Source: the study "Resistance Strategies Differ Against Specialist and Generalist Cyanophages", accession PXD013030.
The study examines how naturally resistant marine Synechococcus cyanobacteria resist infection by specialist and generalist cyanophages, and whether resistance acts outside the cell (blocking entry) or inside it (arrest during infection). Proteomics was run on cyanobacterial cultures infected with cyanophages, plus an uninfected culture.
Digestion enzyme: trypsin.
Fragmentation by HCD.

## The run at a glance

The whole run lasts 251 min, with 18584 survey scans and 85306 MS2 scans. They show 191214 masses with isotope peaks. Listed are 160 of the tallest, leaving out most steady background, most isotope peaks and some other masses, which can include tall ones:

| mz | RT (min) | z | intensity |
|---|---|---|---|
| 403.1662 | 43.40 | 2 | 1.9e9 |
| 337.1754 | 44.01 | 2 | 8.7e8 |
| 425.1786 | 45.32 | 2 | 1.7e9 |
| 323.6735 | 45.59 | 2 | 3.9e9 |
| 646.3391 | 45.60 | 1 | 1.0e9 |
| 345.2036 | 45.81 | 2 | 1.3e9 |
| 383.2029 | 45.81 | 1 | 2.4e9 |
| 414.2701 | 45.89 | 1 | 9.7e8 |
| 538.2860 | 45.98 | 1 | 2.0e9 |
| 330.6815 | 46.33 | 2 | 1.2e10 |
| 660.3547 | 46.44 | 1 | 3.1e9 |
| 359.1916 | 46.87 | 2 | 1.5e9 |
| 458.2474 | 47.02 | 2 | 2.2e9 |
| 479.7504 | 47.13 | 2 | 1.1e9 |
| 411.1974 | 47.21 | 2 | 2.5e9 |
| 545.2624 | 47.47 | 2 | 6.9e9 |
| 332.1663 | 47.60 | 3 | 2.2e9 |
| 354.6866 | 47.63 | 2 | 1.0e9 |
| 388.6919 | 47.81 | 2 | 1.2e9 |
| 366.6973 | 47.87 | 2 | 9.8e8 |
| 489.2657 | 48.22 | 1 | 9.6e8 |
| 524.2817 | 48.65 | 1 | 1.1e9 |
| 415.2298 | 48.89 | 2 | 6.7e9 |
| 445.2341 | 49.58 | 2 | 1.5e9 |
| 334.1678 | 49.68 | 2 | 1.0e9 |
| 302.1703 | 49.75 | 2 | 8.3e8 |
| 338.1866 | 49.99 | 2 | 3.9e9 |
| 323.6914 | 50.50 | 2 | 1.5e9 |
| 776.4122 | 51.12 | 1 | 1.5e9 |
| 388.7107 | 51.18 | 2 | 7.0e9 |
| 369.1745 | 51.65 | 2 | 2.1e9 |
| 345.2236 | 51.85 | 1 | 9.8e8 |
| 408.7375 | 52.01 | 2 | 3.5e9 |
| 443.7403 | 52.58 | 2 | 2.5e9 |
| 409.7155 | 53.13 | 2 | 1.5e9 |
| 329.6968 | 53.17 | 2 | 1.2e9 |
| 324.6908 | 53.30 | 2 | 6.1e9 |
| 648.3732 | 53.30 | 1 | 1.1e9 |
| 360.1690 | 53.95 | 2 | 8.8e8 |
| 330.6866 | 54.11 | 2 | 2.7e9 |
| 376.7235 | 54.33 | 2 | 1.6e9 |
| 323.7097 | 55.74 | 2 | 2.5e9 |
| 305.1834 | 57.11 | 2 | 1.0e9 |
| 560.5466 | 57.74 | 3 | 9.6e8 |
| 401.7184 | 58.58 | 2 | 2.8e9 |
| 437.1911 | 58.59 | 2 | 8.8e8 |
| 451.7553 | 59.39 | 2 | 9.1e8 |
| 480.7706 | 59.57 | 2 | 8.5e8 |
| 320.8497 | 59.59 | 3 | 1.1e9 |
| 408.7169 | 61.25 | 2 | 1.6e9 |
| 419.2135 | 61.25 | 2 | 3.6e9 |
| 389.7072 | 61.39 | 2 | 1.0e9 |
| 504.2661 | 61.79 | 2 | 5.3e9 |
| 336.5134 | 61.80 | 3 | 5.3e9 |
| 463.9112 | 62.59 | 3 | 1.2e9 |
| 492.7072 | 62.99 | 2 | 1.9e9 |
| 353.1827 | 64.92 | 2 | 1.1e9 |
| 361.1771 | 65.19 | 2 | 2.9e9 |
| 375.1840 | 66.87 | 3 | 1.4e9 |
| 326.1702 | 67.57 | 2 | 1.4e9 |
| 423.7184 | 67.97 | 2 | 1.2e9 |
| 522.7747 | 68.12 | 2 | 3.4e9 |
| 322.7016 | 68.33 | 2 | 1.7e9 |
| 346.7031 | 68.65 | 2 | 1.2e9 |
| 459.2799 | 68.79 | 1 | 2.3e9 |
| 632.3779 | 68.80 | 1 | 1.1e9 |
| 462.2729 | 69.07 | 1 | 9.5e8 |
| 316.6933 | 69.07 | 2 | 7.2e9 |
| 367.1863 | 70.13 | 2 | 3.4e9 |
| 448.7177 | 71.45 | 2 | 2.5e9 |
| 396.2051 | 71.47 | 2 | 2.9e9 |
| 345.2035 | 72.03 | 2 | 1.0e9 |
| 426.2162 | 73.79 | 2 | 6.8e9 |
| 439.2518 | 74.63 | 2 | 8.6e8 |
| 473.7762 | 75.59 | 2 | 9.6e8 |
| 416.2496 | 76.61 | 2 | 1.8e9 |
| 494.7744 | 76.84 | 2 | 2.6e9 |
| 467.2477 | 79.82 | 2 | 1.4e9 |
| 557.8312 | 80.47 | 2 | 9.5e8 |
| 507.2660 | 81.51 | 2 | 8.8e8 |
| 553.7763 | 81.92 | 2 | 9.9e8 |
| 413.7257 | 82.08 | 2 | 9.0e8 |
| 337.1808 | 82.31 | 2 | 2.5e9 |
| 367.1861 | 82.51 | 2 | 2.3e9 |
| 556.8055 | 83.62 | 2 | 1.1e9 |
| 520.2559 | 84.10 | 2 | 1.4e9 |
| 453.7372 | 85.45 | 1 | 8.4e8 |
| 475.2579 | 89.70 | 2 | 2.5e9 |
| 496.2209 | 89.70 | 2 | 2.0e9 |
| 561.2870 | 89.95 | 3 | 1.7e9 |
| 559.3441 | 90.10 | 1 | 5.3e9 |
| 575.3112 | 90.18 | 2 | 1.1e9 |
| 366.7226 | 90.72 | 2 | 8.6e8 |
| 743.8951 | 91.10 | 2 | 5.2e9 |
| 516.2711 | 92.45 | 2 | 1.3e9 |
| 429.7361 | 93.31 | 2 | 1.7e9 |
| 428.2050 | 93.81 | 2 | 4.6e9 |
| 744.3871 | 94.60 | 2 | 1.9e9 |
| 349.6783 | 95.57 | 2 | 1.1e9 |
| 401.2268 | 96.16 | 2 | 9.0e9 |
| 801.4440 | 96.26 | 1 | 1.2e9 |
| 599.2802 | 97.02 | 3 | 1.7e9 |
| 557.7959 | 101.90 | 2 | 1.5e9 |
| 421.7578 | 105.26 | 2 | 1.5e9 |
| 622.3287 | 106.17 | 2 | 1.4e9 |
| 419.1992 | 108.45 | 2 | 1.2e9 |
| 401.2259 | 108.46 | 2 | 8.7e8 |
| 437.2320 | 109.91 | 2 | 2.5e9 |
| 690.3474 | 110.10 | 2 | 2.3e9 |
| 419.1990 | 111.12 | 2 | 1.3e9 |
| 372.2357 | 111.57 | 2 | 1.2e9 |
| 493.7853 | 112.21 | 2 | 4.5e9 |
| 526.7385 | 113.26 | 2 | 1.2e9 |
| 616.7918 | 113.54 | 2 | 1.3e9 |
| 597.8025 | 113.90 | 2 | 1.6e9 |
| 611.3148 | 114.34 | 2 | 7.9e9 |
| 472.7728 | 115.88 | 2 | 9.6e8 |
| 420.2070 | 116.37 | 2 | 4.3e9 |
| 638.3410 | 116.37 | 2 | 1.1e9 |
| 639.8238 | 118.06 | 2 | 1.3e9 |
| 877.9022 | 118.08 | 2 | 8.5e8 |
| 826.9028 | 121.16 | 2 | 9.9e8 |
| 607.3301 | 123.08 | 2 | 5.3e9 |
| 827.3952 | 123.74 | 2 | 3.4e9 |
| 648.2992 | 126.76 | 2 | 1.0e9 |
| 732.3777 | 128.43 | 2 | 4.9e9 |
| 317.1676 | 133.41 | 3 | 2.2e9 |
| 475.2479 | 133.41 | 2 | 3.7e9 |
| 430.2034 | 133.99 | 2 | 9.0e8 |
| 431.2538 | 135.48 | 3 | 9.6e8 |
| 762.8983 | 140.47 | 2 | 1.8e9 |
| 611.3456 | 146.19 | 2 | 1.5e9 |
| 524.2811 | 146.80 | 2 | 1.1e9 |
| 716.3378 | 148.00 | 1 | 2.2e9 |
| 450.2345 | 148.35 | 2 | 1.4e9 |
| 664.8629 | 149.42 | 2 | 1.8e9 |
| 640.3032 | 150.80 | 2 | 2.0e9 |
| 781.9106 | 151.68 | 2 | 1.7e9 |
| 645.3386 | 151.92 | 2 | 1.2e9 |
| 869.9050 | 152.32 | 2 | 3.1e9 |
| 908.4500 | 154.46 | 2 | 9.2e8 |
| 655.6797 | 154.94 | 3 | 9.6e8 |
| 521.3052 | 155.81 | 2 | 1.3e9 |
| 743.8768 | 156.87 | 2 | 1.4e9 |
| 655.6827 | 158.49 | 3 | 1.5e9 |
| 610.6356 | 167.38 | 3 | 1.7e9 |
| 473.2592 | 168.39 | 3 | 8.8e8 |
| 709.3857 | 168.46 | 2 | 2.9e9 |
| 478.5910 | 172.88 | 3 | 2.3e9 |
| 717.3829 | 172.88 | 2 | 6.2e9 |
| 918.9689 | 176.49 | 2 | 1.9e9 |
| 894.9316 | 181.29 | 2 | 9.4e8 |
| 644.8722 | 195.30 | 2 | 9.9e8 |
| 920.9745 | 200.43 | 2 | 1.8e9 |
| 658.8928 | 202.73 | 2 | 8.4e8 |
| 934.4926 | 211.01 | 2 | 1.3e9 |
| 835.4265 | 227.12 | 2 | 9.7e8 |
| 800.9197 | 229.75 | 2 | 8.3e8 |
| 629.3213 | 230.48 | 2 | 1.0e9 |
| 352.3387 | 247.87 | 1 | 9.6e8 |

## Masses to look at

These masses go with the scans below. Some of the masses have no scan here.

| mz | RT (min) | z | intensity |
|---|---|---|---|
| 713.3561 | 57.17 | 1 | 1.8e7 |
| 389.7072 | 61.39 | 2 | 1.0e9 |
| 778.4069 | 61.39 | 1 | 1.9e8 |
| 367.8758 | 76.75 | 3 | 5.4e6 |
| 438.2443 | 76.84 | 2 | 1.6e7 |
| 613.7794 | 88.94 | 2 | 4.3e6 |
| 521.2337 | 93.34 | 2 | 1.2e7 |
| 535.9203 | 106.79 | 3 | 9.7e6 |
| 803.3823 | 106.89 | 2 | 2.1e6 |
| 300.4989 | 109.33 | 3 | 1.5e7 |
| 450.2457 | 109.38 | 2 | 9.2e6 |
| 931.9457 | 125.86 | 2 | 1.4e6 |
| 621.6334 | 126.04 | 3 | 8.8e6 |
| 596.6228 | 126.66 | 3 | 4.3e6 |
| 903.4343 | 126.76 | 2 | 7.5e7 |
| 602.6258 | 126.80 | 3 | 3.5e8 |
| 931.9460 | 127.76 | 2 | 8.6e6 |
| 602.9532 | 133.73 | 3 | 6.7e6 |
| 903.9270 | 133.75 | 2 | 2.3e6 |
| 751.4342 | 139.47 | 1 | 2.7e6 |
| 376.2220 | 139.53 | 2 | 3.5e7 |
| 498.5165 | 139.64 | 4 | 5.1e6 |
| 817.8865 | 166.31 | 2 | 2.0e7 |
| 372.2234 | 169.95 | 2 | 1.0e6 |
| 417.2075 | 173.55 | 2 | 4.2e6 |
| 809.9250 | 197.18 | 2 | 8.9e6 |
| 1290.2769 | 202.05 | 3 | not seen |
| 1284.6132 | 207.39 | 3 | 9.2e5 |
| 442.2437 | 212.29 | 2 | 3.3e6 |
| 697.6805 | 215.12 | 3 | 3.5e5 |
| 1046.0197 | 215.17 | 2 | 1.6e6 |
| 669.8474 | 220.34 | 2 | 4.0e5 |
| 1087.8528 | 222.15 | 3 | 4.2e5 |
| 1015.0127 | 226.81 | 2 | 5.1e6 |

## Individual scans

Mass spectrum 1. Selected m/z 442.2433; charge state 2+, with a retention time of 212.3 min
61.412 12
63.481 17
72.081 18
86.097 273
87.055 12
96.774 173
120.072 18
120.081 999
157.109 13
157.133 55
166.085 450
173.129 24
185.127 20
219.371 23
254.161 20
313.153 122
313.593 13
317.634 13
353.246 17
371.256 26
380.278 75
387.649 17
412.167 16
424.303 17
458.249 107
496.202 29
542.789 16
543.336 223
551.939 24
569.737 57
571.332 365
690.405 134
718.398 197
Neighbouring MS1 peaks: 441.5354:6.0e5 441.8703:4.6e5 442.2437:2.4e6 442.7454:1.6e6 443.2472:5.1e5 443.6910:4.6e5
Proposed sequence: RPFGIFF [0.90]
Ions assigned: 120.081: imm(F), 166.085: y1, 571.332: b5, 86.097: imm(L/I), 543.336: a5, 718.398: b6, 690.405: a6, 313.153: y2, 458.249: b4, 254.161: b2

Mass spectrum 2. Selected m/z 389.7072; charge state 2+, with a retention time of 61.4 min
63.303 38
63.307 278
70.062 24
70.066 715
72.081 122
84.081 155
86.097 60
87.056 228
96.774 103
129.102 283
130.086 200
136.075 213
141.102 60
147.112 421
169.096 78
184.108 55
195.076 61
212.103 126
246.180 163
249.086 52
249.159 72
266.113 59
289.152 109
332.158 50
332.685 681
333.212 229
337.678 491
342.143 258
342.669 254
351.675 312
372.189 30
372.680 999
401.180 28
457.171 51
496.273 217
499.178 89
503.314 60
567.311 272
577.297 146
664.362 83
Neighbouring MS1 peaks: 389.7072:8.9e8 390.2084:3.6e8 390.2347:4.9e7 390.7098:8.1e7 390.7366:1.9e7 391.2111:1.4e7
Proposed sequence: NPAYSVK [0.99]
Ions assigned: 70.066: imm(P), 332.685: y6^2, 147.112: y1, 129.102: y1-H2O, 567.311: y5, 333.212: y3, 87.056: a1, 496.273: y4, 136.075: imm(Y), 130.086: y1-NH3, 246.180: y2, 84.081: imm(K-NH3), 212.103: b2, 72.081: imm(V), 664.362: y6, 169.096: int(PA), 195.076: b2-NH3, 141.102: int(PA-CO), 266.113: b3-NH3, 184.108: a2, 332.158: int(PAY)

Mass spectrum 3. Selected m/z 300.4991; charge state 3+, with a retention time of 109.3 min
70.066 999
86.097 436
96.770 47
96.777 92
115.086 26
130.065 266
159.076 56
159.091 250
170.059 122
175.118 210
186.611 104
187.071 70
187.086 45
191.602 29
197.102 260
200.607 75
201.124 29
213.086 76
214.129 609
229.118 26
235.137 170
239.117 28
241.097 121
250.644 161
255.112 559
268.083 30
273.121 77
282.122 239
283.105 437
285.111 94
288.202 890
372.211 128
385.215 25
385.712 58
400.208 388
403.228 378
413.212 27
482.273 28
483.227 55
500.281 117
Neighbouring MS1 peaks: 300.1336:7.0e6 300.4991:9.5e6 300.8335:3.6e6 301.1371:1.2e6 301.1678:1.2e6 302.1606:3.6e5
Proposed sequence: GRWPDLR [0.95]
Ions assigned: 70.066: imm(P), 288.202: y2, 214.129: b2, 86.097: imm(L/I), 400.208: b3, 403.228: y3, 197.102: b2-NH3, 159.091: imm(W), 175.118: y1, 250.644: y4^2, 372.211: a3, 500.281: y4, 213.086: int(PD), 200.607: b3^2, 191.602: b3-H2O^2, 201.124: int(DL-CO), 482.273: y4-H2O, 229.118: int(DL), 385.215: y3-H2O

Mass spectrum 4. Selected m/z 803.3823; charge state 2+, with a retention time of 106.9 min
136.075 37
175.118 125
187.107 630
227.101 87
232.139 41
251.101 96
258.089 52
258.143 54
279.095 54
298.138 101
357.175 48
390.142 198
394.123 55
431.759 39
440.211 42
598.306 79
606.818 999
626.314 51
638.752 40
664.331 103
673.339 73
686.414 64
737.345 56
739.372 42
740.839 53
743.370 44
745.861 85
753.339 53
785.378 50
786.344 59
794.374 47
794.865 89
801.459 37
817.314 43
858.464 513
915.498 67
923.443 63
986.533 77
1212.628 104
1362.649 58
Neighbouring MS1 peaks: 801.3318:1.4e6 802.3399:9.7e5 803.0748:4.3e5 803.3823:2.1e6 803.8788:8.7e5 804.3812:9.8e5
Proposed sequence: DYDPEANKDNVLGR [0.90]
Ions assigned: 606.818: y11^2, 175.118: y1, 1212.628: y11, 664.331: y12^2, 298.138: int(PEA), 251.101: a2, 794.865: prec-NH3^2, 227.101: int(PE), 745.861: y13^2, 598.306: y11-NH3^2, 986.533: y9, 915.498: y8, 737.345: y13-NH3^2, 394.123: b3, 279.095: b2, 794.374: prec-H2O^2, 232.139: y2, 801.459: y7, 136.075: imm(Y)

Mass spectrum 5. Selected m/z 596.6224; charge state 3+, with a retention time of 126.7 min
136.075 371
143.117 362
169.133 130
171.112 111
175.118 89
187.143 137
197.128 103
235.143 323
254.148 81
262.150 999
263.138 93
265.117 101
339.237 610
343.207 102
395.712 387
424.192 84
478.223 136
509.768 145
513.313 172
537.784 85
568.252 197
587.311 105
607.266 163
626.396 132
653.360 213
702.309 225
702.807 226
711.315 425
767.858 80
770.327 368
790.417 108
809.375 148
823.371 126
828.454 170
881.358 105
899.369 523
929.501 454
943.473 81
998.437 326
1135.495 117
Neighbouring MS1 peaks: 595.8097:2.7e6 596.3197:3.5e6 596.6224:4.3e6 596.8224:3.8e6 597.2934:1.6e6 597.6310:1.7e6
Proposed sequence: GIT[-18.0106]INTAHVEYETDSR [0.80]; GITINT[-18.0106]AHVEYETDSR [0.05]
The peaks do not settle the modification site.
Ions assigned under the best match: 262.150: y2, 899.369: y7, 711.315: y12^2, 395.712: b8^2, 136.075: imm(Y), 770.327: y6, 143.117: a2, 998.437: y8, 702.807: y12-NH3^2, 702.309: y12-H2O^2, 653.360: b7, 568.252: y9^2, 607.266: y5, 809.375: y14^2, 509.768: b10^2, 478.223: y4, 169.133: int(IT[-18.0106]-CO), 1135.495: y9, 171.112: b2, 790.417: b8, 881.358: y7-H2O, 197.128: int(IT[-18.0106]), 175.118: y1, 424.192: int(NTAH), 254.148: b3, 767.858: y13^2

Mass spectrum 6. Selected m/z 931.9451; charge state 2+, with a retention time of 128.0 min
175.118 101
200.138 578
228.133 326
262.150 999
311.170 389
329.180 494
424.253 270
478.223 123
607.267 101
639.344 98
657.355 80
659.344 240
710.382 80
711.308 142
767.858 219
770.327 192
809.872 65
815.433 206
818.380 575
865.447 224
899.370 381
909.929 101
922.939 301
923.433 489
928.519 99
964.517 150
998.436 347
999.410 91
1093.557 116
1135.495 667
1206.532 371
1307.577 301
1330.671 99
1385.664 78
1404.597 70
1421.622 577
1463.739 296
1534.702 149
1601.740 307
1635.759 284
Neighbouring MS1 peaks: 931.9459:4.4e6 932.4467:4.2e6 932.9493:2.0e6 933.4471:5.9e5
Proposed sequence: [+57.0215]-GITINTAHVEYETDSR [0.65]
Ions assigned: 262.150: y2, 1135.495: y9, 200.138: a2, 1421.622: y12, 818.380: y14^2, 329.180: b3, 923.433: prec-NH3^2, 311.170: b3-H2O, 899.370: y7, 1206.532: y10, 998.436: y8, 228.133: b2, 1601.740: b14, 922.939: prec-H2O^2, 1307.577: y11, 1635.759: y14, 424.253: b4-H2O, 865.447: b8, 767.858: y13^2, 770.327: y6, 964.517: b9, 1534.702: y13, 711.308: y12^2, 478.223: y4, 1093.557: b10, 607.267: y5, 175.118: y1, 639.344: b6-H2O, 710.382: b7-H2O, 657.355: b6, 1385.664: b12, 1404.597: y12-NH3, 809.872: y14-NH3^2

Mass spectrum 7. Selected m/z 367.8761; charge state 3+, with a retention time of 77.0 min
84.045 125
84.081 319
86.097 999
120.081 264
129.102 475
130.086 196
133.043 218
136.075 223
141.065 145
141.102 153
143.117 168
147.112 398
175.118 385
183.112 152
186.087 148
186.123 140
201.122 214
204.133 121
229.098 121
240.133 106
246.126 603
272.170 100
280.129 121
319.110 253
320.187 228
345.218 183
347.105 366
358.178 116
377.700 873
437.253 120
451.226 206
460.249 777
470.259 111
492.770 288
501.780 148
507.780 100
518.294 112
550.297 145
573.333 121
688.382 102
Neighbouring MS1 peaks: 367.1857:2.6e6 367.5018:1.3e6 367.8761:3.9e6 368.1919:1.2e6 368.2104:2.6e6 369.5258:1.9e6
Proposed sequence: VEK[+57.0215]VEDVVK [0.35]
Ions assigned: 129.102: y1-H2O, 147.112: y1, 84.081: imm(K-NH3), 492.770: y8-H2O^2, 201.122: a2, 130.086: y1-NH3, 501.780: y8^2, 84.045: imm(E-H2O), 437.253: y7^2, 688.382: y6

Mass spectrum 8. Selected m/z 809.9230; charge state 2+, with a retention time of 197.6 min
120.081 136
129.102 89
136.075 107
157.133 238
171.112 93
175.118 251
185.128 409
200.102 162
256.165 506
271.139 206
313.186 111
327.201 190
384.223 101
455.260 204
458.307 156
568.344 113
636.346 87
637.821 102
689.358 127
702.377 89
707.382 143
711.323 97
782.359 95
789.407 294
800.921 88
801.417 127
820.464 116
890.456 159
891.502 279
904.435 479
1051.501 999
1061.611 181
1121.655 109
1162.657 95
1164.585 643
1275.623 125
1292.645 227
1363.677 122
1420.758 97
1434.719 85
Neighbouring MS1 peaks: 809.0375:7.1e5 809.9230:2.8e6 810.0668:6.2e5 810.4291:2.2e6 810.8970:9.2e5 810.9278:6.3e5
Proposed sequence: PTSGNTGIALAFTAAAR [0.90]
Ions assigned: 256.165: int(ALA), 891.502: y9, 175.118: y1, 1061.611: y11, 707.382: y7, 120.081: imm(F), 801.417: prec-NH3^2, 820.464: y8, 1420.758: y15, 711.323: b8-NH3, 782.359: b9-NH3, 1162.657: y12, 171.112: a2, 800.921: prec-H2O^2, 636.346: y6

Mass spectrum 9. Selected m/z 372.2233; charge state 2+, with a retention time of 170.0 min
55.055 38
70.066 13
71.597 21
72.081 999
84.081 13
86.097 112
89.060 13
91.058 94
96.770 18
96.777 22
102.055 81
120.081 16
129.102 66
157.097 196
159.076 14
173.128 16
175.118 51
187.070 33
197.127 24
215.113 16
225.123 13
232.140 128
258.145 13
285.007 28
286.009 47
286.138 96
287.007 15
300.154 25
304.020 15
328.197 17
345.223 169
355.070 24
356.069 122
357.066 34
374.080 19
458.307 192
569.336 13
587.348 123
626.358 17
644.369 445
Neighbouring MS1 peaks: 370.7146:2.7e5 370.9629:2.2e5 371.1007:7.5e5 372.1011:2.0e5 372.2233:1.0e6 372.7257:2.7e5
Proposed sequence: IGDLIGR [0.45]; IGDLLGR [0.45]
I/L variants: identical fragment masses.
Ions assigned under the best match: 458.307: y4, 345.223: y3, 232.140: y2, 86.097: imm(L/I), 286.138: b3, 175.118: y1, 328.197: y3-NH3, 215.113: y2-NH3, 258.145: a3

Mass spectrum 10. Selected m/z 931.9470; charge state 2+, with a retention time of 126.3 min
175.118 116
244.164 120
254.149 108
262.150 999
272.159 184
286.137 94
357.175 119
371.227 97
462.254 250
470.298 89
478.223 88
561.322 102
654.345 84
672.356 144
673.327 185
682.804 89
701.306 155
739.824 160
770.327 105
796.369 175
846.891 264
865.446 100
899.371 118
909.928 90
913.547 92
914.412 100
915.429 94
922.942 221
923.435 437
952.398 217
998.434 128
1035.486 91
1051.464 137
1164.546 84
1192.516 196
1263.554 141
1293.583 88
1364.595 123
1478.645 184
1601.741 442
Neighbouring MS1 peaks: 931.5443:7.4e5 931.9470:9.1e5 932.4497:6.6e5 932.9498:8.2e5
Proposed sequence: GITINTAH[+57.0215]VEYETDSR [0.90]
Ions assigned: 262.150: y2, 1601.741: b14, 923.435: prec-NH3^2, 846.891: y14^2, 922.942: prec-H2O^2, 1192.516: y9, 272.159: b3, 1478.645: y12, 796.369: y13^2, 739.824: y12^2, 1263.554: y10, 998.434: y8, 1364.595: y11, 244.164: a3, 899.371: y7, 175.118: y1, 254.149: b3-H2O, 770.327: y6, 865.446: b8, 682.804: y11^2, 478.223: y4, 654.345: b7-NH3

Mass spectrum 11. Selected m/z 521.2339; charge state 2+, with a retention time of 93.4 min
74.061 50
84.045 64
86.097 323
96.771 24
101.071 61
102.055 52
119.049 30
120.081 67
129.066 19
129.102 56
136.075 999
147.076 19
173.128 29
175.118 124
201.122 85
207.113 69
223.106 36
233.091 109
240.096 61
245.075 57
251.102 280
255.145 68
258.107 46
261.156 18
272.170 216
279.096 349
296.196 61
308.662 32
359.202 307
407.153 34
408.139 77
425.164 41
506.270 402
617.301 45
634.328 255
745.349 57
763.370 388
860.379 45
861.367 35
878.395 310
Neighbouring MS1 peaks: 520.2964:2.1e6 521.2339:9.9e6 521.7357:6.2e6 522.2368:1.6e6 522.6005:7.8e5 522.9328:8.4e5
Proposed sequence: YDEQFSPR [0.99]
Ions assigned: 136.075: imm(Y), 506.270: y4, 763.370: y6, 279.096: b2, 878.395: y7, 359.202: y3, 251.102: a2, 634.328: y5, 272.170: y2, 175.118: y1, 408.139: b3, 255.145: y2-NH3, 120.081: imm(F), 84.045: imm(E-H2O), 240.096: int(EQ-H2O), 101.071: imm(Q), 245.075: int(DE), 102.055: imm(E), 258.107: int(EQ), 617.301: y5-NH3, 860.379: y7-H2O, 861.367: y7-NH3, 308.662: y5-H2O^2

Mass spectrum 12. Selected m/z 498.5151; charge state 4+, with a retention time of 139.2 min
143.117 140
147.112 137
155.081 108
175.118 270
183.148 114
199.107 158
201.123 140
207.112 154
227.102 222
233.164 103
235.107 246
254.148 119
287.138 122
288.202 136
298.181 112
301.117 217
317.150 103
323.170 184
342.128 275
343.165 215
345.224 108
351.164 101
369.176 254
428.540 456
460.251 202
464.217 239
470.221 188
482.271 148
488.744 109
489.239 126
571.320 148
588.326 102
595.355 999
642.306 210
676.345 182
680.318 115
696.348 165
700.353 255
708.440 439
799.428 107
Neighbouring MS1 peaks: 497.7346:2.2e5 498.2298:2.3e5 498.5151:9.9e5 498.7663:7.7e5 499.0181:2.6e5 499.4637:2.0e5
Proposed sequence: ILRPDIPEEEVESHVTK [0.90]
Ions assigned: 595.355: b5, 428.540: y11^3, 708.440: b6, 700.353: y6, 642.306: y11^2, 571.320: y5, 482.271: int(LRPD), 147.112: y1, 298.181: b5^2, 799.428: y7

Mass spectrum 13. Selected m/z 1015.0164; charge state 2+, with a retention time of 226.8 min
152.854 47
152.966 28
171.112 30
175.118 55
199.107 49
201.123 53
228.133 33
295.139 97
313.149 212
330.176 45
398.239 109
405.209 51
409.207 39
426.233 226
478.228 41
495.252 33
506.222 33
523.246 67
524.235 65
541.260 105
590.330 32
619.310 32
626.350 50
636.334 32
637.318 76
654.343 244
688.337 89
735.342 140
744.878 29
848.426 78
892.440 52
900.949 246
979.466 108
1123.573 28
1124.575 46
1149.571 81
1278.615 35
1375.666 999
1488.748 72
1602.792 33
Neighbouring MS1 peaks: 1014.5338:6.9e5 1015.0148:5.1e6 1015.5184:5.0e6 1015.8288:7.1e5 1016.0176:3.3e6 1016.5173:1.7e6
Proposed sequence: DLPTNLPEGLMLGC[+57.0215]ITER [0.90]
Ions assigned: 1375.666: y12, 900.949: y16^2, 654.343: b6, 426.233: int(LPTN), 313.149: int(PTN), 735.342: y6, 979.466: y8, 541.260: b5, 295.139: int(PTN-H2O), 688.337: y12^2, 1149.571: y10, 848.426: y7, 637.318: b6-NH3, 1488.748: y13, 523.246: b5-H2O, 524.235: b5-NH3, 175.118: y1, 201.123: a2, 892.440: y16-NH3^2, 405.209: y3, 626.350: a6, 199.107: int(PT), 409.207: b4-H2O, 1278.615: y11, 1602.792: y14, 228.133: int(NL), 636.334: b6-H2O, 171.112: int(GL), 744.878: y13^2

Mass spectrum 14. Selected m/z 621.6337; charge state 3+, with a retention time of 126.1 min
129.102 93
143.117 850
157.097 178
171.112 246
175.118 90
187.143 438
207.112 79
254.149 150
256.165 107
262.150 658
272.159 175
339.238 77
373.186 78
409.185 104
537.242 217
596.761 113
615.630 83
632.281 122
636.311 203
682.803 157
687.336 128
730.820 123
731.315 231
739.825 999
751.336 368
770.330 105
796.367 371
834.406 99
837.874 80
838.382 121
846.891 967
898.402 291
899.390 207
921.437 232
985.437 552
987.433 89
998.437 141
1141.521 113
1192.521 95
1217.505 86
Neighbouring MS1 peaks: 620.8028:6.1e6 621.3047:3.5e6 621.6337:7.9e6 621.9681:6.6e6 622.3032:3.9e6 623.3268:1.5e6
The same neutral mass as scan 10, in a different charge state and at about the same time. Recurring here: that scan's y2, y6, y8, y9, y11^2, y12^2, y13^2 and y14^2.
Proposed sequence: GITINTAH[+57.0215]VEYETDSR [0.90]
Ions assigned: 739.825: y12^2, 846.891: y14^2, 143.117: a2, 262.150: y2, 796.367: y13^2, 171.112: b2, 731.315: y12-NH3^2, 272.159: b3, 682.803: y11^2, 254.149: b3-H2O, 998.437: y8, 730.820: y12-H2O^2, 632.281: y10^2, 838.382: y14-NH3^2, 596.761: y9^2, 770.330: y6, 1192.521: y9, 175.118: y1, 615.630: prec-H2O^3

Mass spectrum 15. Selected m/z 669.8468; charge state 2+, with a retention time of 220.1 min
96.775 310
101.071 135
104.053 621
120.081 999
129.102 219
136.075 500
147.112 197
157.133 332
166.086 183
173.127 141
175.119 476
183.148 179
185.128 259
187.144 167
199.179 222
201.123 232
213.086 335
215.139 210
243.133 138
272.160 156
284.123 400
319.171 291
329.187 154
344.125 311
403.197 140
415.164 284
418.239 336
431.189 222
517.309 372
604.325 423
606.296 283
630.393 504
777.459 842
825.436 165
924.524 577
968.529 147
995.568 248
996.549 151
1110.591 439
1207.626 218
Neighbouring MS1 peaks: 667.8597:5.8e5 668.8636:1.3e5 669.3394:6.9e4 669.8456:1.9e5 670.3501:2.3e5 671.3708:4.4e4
Proposed sequence: MPDAFFLVVGSR [0.99]
Ions assigned: 120.081: imm(F), 777.459: y7, 104.053: imm(M), 924.524: y8, 630.393: y6, 175.119: y1, 1110.591: y10, 604.325: y11^2, 284.123: int(PDA), 517.309: y5, 418.239: y4, 213.086: int(PD), 344.125: b3, 319.171: y3, 415.164: b4, 995.568: y9, 431.189: int(PDAF), 1207.626: y11

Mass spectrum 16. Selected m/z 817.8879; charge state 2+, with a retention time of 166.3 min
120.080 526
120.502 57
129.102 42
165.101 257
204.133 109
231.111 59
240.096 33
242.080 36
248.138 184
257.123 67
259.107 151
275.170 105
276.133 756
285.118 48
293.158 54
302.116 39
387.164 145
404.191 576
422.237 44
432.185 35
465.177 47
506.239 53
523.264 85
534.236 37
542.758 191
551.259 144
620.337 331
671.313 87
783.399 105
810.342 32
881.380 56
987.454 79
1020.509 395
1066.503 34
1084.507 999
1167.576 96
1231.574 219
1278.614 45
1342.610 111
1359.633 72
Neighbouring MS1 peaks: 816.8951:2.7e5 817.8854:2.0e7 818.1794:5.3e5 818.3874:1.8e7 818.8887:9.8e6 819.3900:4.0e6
Proposed sequence: FQQFPGM[+15.9949]YPTFAGK [0.99]
Ions assigned: 1084.507: y10, 276.133: b2, 404.191: b3, 120.080: imm(F), 1020.509: y10-CH4SO, 620.337: y6, 1231.574: y11, 542.758: y10^2, 248.138: a2, 259.107: b2-NH3, 387.164: b3-NH3, 551.259: b4, 204.133: y2, 783.399: y7, 275.170: y3, 1167.576: y11-CH4SO, 671.313: y12-H2O^2, 523.264: a4, 987.454: y9, 1359.633: y12, 257.123: int(QQ), 465.177: int(PGM[+15.9949]Y), 422.237: y4, 129.102: y1-H2O, 302.116: int(PGM[+15.9949]), 534.236: b4-NH3, 1066.503: y10-H2O

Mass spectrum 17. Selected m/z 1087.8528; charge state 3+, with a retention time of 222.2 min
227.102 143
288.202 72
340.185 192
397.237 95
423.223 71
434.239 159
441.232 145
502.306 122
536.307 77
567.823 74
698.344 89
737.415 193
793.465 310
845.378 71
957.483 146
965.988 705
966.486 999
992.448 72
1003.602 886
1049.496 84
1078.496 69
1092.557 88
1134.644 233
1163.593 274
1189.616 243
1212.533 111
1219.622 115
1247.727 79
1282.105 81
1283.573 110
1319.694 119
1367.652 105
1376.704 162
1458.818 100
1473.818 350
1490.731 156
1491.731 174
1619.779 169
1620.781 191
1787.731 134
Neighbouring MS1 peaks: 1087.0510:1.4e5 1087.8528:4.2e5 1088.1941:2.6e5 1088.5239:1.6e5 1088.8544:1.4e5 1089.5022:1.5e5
Proposed sequence: VGAGDQGIM[+15.9949]FGYAC[+57.0215]NETPELMPLPISLAHR picked at isotope +1 [0.75]; VGAGDQGIM[+15.9949]FGYAC[+57.0215]N[+0.9840]ETPELMPLPISLAHR [0.15]
The extra dalton could be deamidation or an isotope peak.
Ions assigned under the best match: 1003.602: y9, 1473.818: y13, 793.465: y7, 1134.644: y10, 737.415: y13^2, 340.185: int(PEL), 441.232: int(TPEL), 1787.731: b17, 502.306: y9^2, 1212.533: b12, 1283.573: b13, 397.237: y7^2, 698.344: b8, 1282.105: y22^2, 1247.727: y11, 567.823: y10^2, 992.448: b10, 845.378: b9

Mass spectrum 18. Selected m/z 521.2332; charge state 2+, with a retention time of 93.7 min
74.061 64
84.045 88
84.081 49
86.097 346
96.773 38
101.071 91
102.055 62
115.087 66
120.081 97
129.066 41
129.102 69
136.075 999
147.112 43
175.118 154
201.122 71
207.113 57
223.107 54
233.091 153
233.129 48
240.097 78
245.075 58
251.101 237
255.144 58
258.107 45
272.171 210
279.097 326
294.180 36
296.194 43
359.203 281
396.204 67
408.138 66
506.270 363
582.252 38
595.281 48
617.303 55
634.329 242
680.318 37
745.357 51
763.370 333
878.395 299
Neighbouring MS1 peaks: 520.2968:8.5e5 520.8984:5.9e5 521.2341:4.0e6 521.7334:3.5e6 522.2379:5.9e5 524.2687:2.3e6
Same precursor as scan 11 and at about the same time. The peaks in common include that scan's b3, y1, y2, y3, y4, y5, y6 and y7.
Proposed sequence: YDEQFSPR [0.99]
Ions assigned: 136.075: imm(Y), 506.270: y4, 763.370: y6, 279.097: b2, 878.395: y7, 359.203: y3, 634.329: y5, 251.101: a2, 272.171: y2, 175.118: y1, 120.081: imm(F), 101.071: imm(Q), 84.045: imm(E-H2O), 240.097: int(EQ-H2O), 408.138: b3, 102.055: imm(E), 245.075: int(DE), 255.144: y2-NH3, 617.303: y5-NH3, 745.357: y6-H2O, 258.107: int(EQ)

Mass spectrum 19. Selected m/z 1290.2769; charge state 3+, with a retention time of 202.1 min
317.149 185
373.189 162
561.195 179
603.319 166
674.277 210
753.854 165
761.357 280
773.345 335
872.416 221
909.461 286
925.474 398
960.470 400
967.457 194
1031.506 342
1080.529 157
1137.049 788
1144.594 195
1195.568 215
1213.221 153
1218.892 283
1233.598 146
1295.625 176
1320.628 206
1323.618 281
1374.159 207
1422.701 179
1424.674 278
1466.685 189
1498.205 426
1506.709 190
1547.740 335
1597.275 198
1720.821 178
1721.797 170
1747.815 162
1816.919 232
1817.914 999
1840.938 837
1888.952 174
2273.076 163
Proposed sequence: VIC[+57.0215]N[+0.9840]GEVVM[+15.9949]TTGSTQPEINVDVWSGNHPFFTGTQK picked at isotope +2 [0.90]
Ions assigned: 1137.049: y20^2, 1498.205: y27^2, 925.474: y8, 773.345: b7, 1547.740: y28^2, 1323.618: y24^2, 1424.674: y26^2, 872.416: b8, 674.277: b6, 1374.159: y25^2, 1320.628: y12, 1597.275: y29^2, 967.457: y17^2, 1506.709: y13, 1720.821: y15, 753.854: y13^2, 2273.076: y20, 373.189: b3, 1747.815: y32^2, 1233.598: y11

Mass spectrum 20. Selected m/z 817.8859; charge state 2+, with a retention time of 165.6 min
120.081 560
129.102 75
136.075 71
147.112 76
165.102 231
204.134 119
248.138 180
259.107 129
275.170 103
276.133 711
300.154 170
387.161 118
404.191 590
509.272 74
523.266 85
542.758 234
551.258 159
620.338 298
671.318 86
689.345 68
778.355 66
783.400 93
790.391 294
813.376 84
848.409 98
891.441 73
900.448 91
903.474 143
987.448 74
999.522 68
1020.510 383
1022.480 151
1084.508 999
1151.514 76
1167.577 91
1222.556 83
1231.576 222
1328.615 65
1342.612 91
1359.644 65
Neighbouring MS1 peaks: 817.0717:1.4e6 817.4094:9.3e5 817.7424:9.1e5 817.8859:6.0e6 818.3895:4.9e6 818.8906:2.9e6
The same precursor as scan 16. Shared peaks include that scan's y3, y6, y7, y9, y10, y10^2, y11 and y12.
Proposed sequence: FQQFPGM[+15.9949]YPTFAGK [0.99]
Ions assigned: 1084.508: y10, 276.133: b2, 404.191: b3, 120.081: imm(F), 1020.510: y10-CH4SO, 620.338: y6, 542.758: y10^2, 1231.576: y11, 248.138: a2, 551.258: b4, 259.107: b2-NH3, 204.134: y2, 387.161: b3-NH3, 275.170: y3, 783.400: y7, 1167.577: y11-CH4SO, 671.318: y12-H2O^2, 523.266: a4, 147.112: y1, 129.102: y1-H2O, 987.448: y9, 136.075: imm(Y), 1359.644: y12

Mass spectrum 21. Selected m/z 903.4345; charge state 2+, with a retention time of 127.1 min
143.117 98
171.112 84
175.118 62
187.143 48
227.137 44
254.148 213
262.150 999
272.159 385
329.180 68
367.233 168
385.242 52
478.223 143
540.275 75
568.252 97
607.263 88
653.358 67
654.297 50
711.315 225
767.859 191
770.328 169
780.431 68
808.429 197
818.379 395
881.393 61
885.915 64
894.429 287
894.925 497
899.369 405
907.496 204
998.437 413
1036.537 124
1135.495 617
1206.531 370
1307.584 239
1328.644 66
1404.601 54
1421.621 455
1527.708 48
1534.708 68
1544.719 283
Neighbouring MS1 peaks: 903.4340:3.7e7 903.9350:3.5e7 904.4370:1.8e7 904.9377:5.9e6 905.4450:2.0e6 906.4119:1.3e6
Relative to scan 14, this peptide measures about 57.02 Da lighter. Recurring here: that scan's b2, b3, y1, y2, y6 and y8. Moved by the same mass, divided by the ion's charge: scan 14's y9 to 1135.495, y9^2 to 568.252, y11^2 to 654.297, y12^2 to 711.315, y13^2 to 767.859.
Proposed sequence: GITINTAHVEYETDSR [0.99]
Ions assigned: 262.150: y2, 1135.495: y9, 894.925: prec-NH3^2, 1421.621: y12, 998.437: y8, 899.369: y7, 818.379: y14^2, 272.159: b3, 1206.531: y10, 894.429: prec-H2O^2, 1544.719: b14, 1307.584: y11, 711.315: y12^2, 254.148: b3-H2O, 907.496: b9, 808.429: b8, 767.859: y13^2, 770.328: y6, 367.233: b4-H2O, 478.223: y4, 1036.537: b10, 143.117: a2, 568.252: y9^2, 607.263: y5, 171.112: b2, 1534.708: y13, 329.180: int(TIN), 780.431: a8, 653.358: b7-H2O, 1328.644: b12, 175.118: y1, 1404.601: y12-NH3, 385.242: b4, 654.297: y11^2

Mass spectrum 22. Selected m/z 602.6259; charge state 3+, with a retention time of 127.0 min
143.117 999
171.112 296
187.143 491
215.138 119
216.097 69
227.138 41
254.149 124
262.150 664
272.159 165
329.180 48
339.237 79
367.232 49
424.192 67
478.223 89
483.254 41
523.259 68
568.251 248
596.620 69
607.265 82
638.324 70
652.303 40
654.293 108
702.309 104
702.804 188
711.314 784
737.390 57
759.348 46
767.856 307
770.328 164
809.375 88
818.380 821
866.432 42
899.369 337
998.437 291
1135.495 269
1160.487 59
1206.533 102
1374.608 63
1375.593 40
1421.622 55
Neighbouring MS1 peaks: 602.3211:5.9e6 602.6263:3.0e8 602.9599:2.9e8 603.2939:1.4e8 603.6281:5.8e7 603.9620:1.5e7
Same neutral mass as scan 21, at another charge and at about the same time. The peaks in common include that scan's y9, y9^2, y10, y11^2, y12, y12^2, y13^2 and y14^2.
Proposed sequence: GITINTAHVEYETDSR [0.99]
Ions assigned: 143.117: a2, 818.380: y14^2, 711.314: y12^2, 262.150: y2, 187.143: int(IT-CO), 899.369: y7, 767.856: y13^2, 171.112: b2, 998.437: y8, 1135.495: y9, 568.251: y9^2, 702.804: y12-NH3^2, 272.159: b3, 770.328: y6, 254.149: b3-H2O, 215.138: int(IT), 654.293: y11^2, 702.309: y12-H2O^2, 1206.533: y10, 478.223: y4, 809.375: y14-H2O^2, 607.265: y5, 216.097: int(NT), 596.620: prec-H2O^3, 424.192: int(NTAH), 1421.622: y12, 367.232: b4-H2O, 329.180: int(TIN), 759.348: y13-NH3^2

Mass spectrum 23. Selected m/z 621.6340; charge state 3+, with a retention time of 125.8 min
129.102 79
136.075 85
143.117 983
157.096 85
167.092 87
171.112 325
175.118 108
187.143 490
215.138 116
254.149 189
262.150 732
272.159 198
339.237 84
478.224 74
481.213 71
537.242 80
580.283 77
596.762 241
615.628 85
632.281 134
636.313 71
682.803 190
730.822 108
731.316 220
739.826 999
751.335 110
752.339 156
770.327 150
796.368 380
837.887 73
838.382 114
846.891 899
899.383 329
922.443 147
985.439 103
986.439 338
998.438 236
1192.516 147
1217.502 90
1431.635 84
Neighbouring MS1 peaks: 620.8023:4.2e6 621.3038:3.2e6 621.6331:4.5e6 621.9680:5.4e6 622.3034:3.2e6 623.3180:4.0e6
Same neutral mass as scan 10, in a different charge state and at about the same time. Shared peaks include that scan's y4, y6, y8, y9, y11^2, y12^2, y13^2 and y14^2.
Proposed sequence: GITINTAH[+57.0215]VEYETDSR [0.90]
Ions assigned: 739.826: y12^2, 143.117: a2, 846.891: y14^2, 262.150: y2, 187.143: int(IT-CO), 796.368: y13^2, 171.112: b2, 596.762: y9^2, 998.438: y8, 731.316: y12-NH3^2, 272.159: b3, 682.803: y11^2, 254.149: b3-H2O, 770.327: y6, 1192.516: y9, 632.281: y10^2, 215.138: int(IT), 838.382: y14-NH3^2, 730.822: y12-H2O^2, 175.118: y1, 136.075: imm(Y), 615.628: prec-H2O^3, 478.224: y4, 837.887: y14-H2O^2, 481.213: int(NTAH[+57.0215])

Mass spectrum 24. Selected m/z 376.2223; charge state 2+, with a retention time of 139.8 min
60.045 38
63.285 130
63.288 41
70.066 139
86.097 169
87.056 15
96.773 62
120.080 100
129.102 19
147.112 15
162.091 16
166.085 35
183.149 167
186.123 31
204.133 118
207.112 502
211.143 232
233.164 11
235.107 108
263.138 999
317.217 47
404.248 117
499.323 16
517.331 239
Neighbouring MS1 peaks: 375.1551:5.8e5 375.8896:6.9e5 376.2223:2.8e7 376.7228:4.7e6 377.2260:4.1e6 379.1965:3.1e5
Proposed sequence: SFLSLGK [0.90]
Ions assigned: 207.112: a2, 517.331: y5, 86.097: imm(L/I), 204.133: y2, 404.248: y4, 235.107: b2, 120.080: imm(F), 317.217: y3, 60.045: a1, 186.123: y2-H2O, 129.102: y1-H2O, 499.323: y5-H2O, 147.112: y1

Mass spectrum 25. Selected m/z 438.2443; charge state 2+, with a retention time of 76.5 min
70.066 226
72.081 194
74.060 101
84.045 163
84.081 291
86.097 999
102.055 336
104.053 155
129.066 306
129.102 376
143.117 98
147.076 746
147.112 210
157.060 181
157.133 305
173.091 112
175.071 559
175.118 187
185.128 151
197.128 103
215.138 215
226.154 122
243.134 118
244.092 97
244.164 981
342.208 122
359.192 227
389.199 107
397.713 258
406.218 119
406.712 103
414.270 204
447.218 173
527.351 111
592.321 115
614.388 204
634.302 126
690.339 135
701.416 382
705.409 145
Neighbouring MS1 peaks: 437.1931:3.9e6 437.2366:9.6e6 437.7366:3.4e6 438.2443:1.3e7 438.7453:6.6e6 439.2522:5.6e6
Proposed sequence: SSSSIAVPK [0.99]
Ions assigned: 86.097: imm(L/I), 244.164: y2, 147.076: a2, 175.071: b2, 701.416: y7, 129.102: y1-H2O, 157.133: int(IA-CO), 84.081: imm(K-NH3), 359.192: int(SSIA), 70.066: imm(P), 147.112: y1, 614.388: y6, 414.270: y4, 72.081: imm(V), 157.060: b2-H2O, 185.128: int(IA), 342.208: y7-H2O^2, 226.154: y2-H2O, 527.351: y5, 197.128: int(VP), 244.092: b3-H2O

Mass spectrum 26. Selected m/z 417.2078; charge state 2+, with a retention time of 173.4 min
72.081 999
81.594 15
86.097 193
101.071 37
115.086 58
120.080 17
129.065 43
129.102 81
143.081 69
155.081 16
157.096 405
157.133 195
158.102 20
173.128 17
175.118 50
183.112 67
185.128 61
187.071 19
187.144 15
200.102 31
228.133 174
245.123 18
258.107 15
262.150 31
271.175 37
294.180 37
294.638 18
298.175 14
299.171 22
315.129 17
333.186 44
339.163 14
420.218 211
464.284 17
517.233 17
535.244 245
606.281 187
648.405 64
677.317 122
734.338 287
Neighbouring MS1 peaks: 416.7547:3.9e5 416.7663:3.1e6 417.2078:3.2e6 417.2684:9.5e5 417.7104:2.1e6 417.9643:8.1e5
Proposed sequence: VGAADSASR [0.99]
Ions assigned: 72.081: imm(V), 157.096: b2, 734.338: y8, 535.244: y5, 420.218: y4, 606.281: y6, 228.133: b3, 677.317: y7, 129.102: a2, 143.081: int(AA), 115.086: int(AA-CO), 175.118: y1, 333.186: y3, 129.065: int(GA), 271.175: a4, 101.071: int(GA-CO), 200.102: int(GAA), 262.150: y2, 299.171: b4, 158.102: b2 13C, 187.071: int(AD), 294.638: y6-H2O^2, 245.123: y2-NH3, 315.129: int(GAAD), 517.233: y5-H2O, 258.107: int(AAD), 339.163: y7^2

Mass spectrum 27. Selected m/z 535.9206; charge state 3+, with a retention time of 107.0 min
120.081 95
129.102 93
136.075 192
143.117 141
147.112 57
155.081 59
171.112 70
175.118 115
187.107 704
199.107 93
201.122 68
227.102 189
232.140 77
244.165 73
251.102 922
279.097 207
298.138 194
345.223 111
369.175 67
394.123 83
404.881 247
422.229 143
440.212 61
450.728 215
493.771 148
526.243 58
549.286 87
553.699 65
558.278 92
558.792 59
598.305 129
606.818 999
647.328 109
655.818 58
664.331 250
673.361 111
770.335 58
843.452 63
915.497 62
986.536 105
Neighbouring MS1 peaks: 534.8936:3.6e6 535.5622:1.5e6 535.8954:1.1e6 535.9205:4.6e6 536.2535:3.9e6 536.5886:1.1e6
Same neutral mass as scan 4, at another charge and at about the same time. Shared peaks include scan 4's b2, b3, y1, y2, y8, y9, y11^2 and y12^2.
Proposed sequence: DYDPEANKDNVLGR [0.99]
Ions assigned: 606.818: y11^2, 251.102: a2, 664.331: y12^2, 404.881: y11^3, 279.097: b2, 298.138: int(PEA), 136.075: imm(Y), 227.102: int(PE), 493.771: y9^2, 143.117: int(LG-CO), 598.305: y11-NH3^2, 175.118: y1, 673.361: y6, 345.223: y3, 986.536: y9, 199.107: int(PE-CO), 549.286: y10-H2O^2, 394.123: b3, 232.140: y2, 171.112: int(LG), 915.497: y8, 655.818: y12-NH3^2

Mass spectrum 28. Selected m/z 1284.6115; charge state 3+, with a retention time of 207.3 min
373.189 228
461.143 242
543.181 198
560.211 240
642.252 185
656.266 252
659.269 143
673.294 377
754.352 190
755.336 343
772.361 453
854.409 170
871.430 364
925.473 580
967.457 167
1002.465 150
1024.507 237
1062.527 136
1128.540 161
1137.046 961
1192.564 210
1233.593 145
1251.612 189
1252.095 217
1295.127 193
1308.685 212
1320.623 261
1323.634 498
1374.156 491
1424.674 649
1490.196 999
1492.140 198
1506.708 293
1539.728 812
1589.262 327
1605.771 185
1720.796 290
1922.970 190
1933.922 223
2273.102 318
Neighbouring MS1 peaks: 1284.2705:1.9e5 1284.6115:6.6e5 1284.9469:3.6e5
Proposed sequence: VIC[+57.0215]NGEVVMTTGSTQPEINVDVWSGNHPFFTGTQK picked at isotope +2 [0.99]
Ions assigned: 1490.196: y27^2, 1137.046: y20^2, 1539.728: y28^2, 1424.674: y26^2, 925.473: y8, 1323.634: y24^2, 1374.156: y25^2, 772.361: b7, 673.294: b6, 871.430: b8, 755.336: b7-NH3, 1589.262: y29^2, 2273.102: y20, 1506.708: y13, 1720.796: y15, 1320.623: y12, 656.266: b6-NH3, 461.143: int(C[+57.0215]NGE), 373.189: b3, 1933.922: y17, 1192.564: y21-NH3^2, 1295.127: y23^2, 754.352: b7-H2O, 1251.612: y22^2, 1605.771: y14, 854.409: b8-NH3, 967.457: y17^2, 1128.540: y20-NH3^2, 1002.465: b9, 1233.593: y11, 1062.527: y9

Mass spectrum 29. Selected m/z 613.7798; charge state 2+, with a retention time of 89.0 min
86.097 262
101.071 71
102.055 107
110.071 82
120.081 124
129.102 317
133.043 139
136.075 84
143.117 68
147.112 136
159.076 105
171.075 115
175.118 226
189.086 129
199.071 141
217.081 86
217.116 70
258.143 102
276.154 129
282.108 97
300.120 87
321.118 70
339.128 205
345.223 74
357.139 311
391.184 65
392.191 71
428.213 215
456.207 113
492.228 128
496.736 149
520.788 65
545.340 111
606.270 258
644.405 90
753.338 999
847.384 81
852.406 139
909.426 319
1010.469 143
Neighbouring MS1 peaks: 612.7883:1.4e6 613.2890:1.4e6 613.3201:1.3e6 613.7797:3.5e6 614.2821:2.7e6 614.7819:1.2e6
Proposed sequence: ESTGVFNTDEK [0.99]
Ions assigned: 753.338: y6, 909.426: y8, 129.102: y1-H2O, 357.139: b4-H2O, 606.270: y5, 496.736: y9-H2O^2, 1010.469: y9, 199.071: b2-H2O, 852.406: y7, 147.112: y1, 276.154: y2, 189.086: a2, 492.228: y4, 120.081: imm(F), 456.207: b5-H2O, 102.055: a1, 159.076: int(TG), 258.143: y2-H2O, 300.120: b3-H2O, 217.081: b2, 391.184: y3

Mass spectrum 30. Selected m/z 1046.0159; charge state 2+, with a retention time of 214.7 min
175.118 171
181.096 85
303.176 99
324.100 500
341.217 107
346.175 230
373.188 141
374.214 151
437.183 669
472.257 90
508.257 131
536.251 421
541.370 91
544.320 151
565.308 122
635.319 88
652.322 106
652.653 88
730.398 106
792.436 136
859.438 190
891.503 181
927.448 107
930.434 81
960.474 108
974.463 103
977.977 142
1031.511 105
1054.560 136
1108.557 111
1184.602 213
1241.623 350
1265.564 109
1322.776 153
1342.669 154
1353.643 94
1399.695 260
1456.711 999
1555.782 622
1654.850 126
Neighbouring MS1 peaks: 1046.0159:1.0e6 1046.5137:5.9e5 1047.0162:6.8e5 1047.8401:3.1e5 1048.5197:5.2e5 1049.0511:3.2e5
Proposed sequence: YC[+57.0215]LVVGGTGPLDEWGIAGAR [0.99]
Ions assigned: 1456.711: y15, 437.183: b3, 1555.782: y16, 324.100: b2, 536.251: b4, 1241.623: y12, 1399.695: y14, 1184.602: y11, 859.438: y8, 175.118: y1, 1342.669: y13, 374.214: y4, 544.320: y6, 373.188: int(C[+57.0215]LV), 508.257: a4, 1654.850: y17, 730.398: y7, 974.463: y9, 303.176: y3, 472.257: int(C[+57.0215]LVV), 635.319: b5

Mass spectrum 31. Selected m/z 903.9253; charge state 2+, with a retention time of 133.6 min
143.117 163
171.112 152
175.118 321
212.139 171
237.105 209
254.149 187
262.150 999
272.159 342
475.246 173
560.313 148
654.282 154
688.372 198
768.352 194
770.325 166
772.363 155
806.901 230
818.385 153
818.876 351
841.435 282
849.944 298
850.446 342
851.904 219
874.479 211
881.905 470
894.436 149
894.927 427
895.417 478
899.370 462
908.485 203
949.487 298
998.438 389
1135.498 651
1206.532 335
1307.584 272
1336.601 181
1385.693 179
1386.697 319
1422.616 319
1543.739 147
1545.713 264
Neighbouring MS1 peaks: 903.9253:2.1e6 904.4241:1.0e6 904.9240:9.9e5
Against scan 22, this peptide measures about 0.98 Da heavier. Recurring here: scan 22's b2, b3, y2, y6, y7, y8, y9 and y10. Moved by the same mass, divided by the ion's charge: that scan's y12 to 1422.616, y13^2 to 768.352, y14^2 to 818.876.
Proposed sequence: GITIN[+0.9840]TAHVEYETDSR [0.99]
Ions assigned: 262.150: y2, 1135.498: y9, 895.417: prec-NH3^2, 899.370: y7, 894.927: prec-H2O^2, 998.438: y8, 818.876: y14^2, 272.159: b3, 1206.532: y10, 175.118: y1, 1422.616: y12, 1307.584: y11, 1545.713: b14, 908.485: b9, 768.352: y13^2, 254.149: b3-H2O, 770.325: y6, 143.117: a2, 171.112: b2

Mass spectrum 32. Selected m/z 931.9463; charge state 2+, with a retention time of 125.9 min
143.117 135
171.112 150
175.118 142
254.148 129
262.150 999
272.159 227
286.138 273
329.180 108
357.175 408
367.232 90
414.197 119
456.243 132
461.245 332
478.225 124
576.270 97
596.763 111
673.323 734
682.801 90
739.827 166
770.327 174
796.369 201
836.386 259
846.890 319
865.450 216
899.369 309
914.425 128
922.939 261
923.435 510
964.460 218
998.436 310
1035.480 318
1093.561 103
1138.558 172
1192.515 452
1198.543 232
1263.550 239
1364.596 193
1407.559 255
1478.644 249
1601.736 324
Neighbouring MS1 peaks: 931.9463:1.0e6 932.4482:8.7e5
Same neutral mass as scan 14, in a different charge state and at about the same time. Shared peaks include scan 14's y6, y8, y9, y9^2, y11^2, y12^2, y13^2 and y14^2.
Proposed sequence: GITINTAH[+57.0215]VEYETDSR [0.90]
Ions assigned: 262.150: y2, 923.435: prec-NH3^2, 1192.515: y9, 1601.736: b14, 846.890: y14^2, 998.436: y8, 899.369: y7, 922.939: prec-H2O^2, 1478.644: y12, 1263.550: y10, 272.159: b3, 865.450: b8, 796.369: y13^2, 1364.596: y11, 770.327: y6, 739.827: y12^2, 171.112: b2, 175.118: y1, 143.117: a2, 254.148: b3-H2O, 478.225: y4, 596.763: y9^2, 329.180: int(TIN), 1093.561: b10, 367.232: b4-H2O, 682.801: y11^2

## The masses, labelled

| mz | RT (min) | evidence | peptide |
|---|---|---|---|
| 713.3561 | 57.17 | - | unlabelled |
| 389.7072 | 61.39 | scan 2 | NPAYSVK |
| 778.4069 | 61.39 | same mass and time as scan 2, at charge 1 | NPAYSVK |
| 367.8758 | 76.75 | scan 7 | VEK[+57.0215]VEDVVK (only a guess) |
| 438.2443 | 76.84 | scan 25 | SSSSIAVPK |
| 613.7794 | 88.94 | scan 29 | ESTGVFNTDEK |
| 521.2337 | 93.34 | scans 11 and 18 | YDEQFSPR |
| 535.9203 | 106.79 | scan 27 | DYDPEANKDNVLGR |
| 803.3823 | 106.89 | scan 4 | DYDPEANKDNVLGR |
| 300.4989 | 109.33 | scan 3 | GRWPDLR |
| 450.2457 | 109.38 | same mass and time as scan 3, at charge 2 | GRWPDLR |
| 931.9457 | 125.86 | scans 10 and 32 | GITINTAH[+57.0215]VEYETDSR |
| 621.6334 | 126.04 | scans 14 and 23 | GITINTAH[+57.0215]VEYETDSR |
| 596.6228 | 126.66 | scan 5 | GIT[-18.0106]INTAHVEYETDSR (site uncertain) |
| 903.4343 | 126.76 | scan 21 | GITINTAHVEYETDSR |
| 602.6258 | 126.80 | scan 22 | GITINTAHVEYETDSR |
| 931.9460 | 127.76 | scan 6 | [+57.0215]-GITINTAHVEYETDSR (uncertain) |
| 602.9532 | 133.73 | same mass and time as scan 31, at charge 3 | GITIN[+0.9840]TAHVEYETDSR |
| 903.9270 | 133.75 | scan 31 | GITIN[+0.9840]TAHVEYETDSR |
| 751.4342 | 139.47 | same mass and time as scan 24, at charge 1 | SFLSLGK |
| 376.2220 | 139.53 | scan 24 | SFLSLGK |
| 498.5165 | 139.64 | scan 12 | ILRPDIPEEEVESHVTK |
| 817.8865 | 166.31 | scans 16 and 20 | FQQFPGM[+15.9949]YPTFAGK |
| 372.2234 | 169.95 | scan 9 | IGDLIGR (I or L uncertain) |
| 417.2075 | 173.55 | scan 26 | VGAADSASR |
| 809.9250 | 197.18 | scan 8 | PTSGNTGIALAFTAAAR |
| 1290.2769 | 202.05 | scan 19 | VIC[+57.0215]N[+0.9840]GEVVM[+15.9949]TTGSTQPEINVDVWSGNHPFFTGTQK picked at isotope +2 |
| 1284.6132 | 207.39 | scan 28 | VIC[+57.0215]NGEVVMTTGSTQPEINVDVWSGNHPFFTGTQK picked at isotope +2 |
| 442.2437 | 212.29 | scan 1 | RPFGIFF |
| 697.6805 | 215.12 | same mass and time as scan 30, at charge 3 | YC[+57.0215]LVVGGTGPLDEWGIAGAR |
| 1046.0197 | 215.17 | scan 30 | YC[+57.0215]LVVGGTGPLDEWGIAGAR |
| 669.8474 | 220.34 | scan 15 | MPDAFFLVVGSR |
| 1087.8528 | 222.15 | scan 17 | VGAGDQGIM[+15.9949]FGYAC[+57.0215]NETPELMPLPISLAHR picked at isotope +1 (uncertain) |
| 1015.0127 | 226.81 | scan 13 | DLPTNLPEGLMLGC[+57.0215]ITER |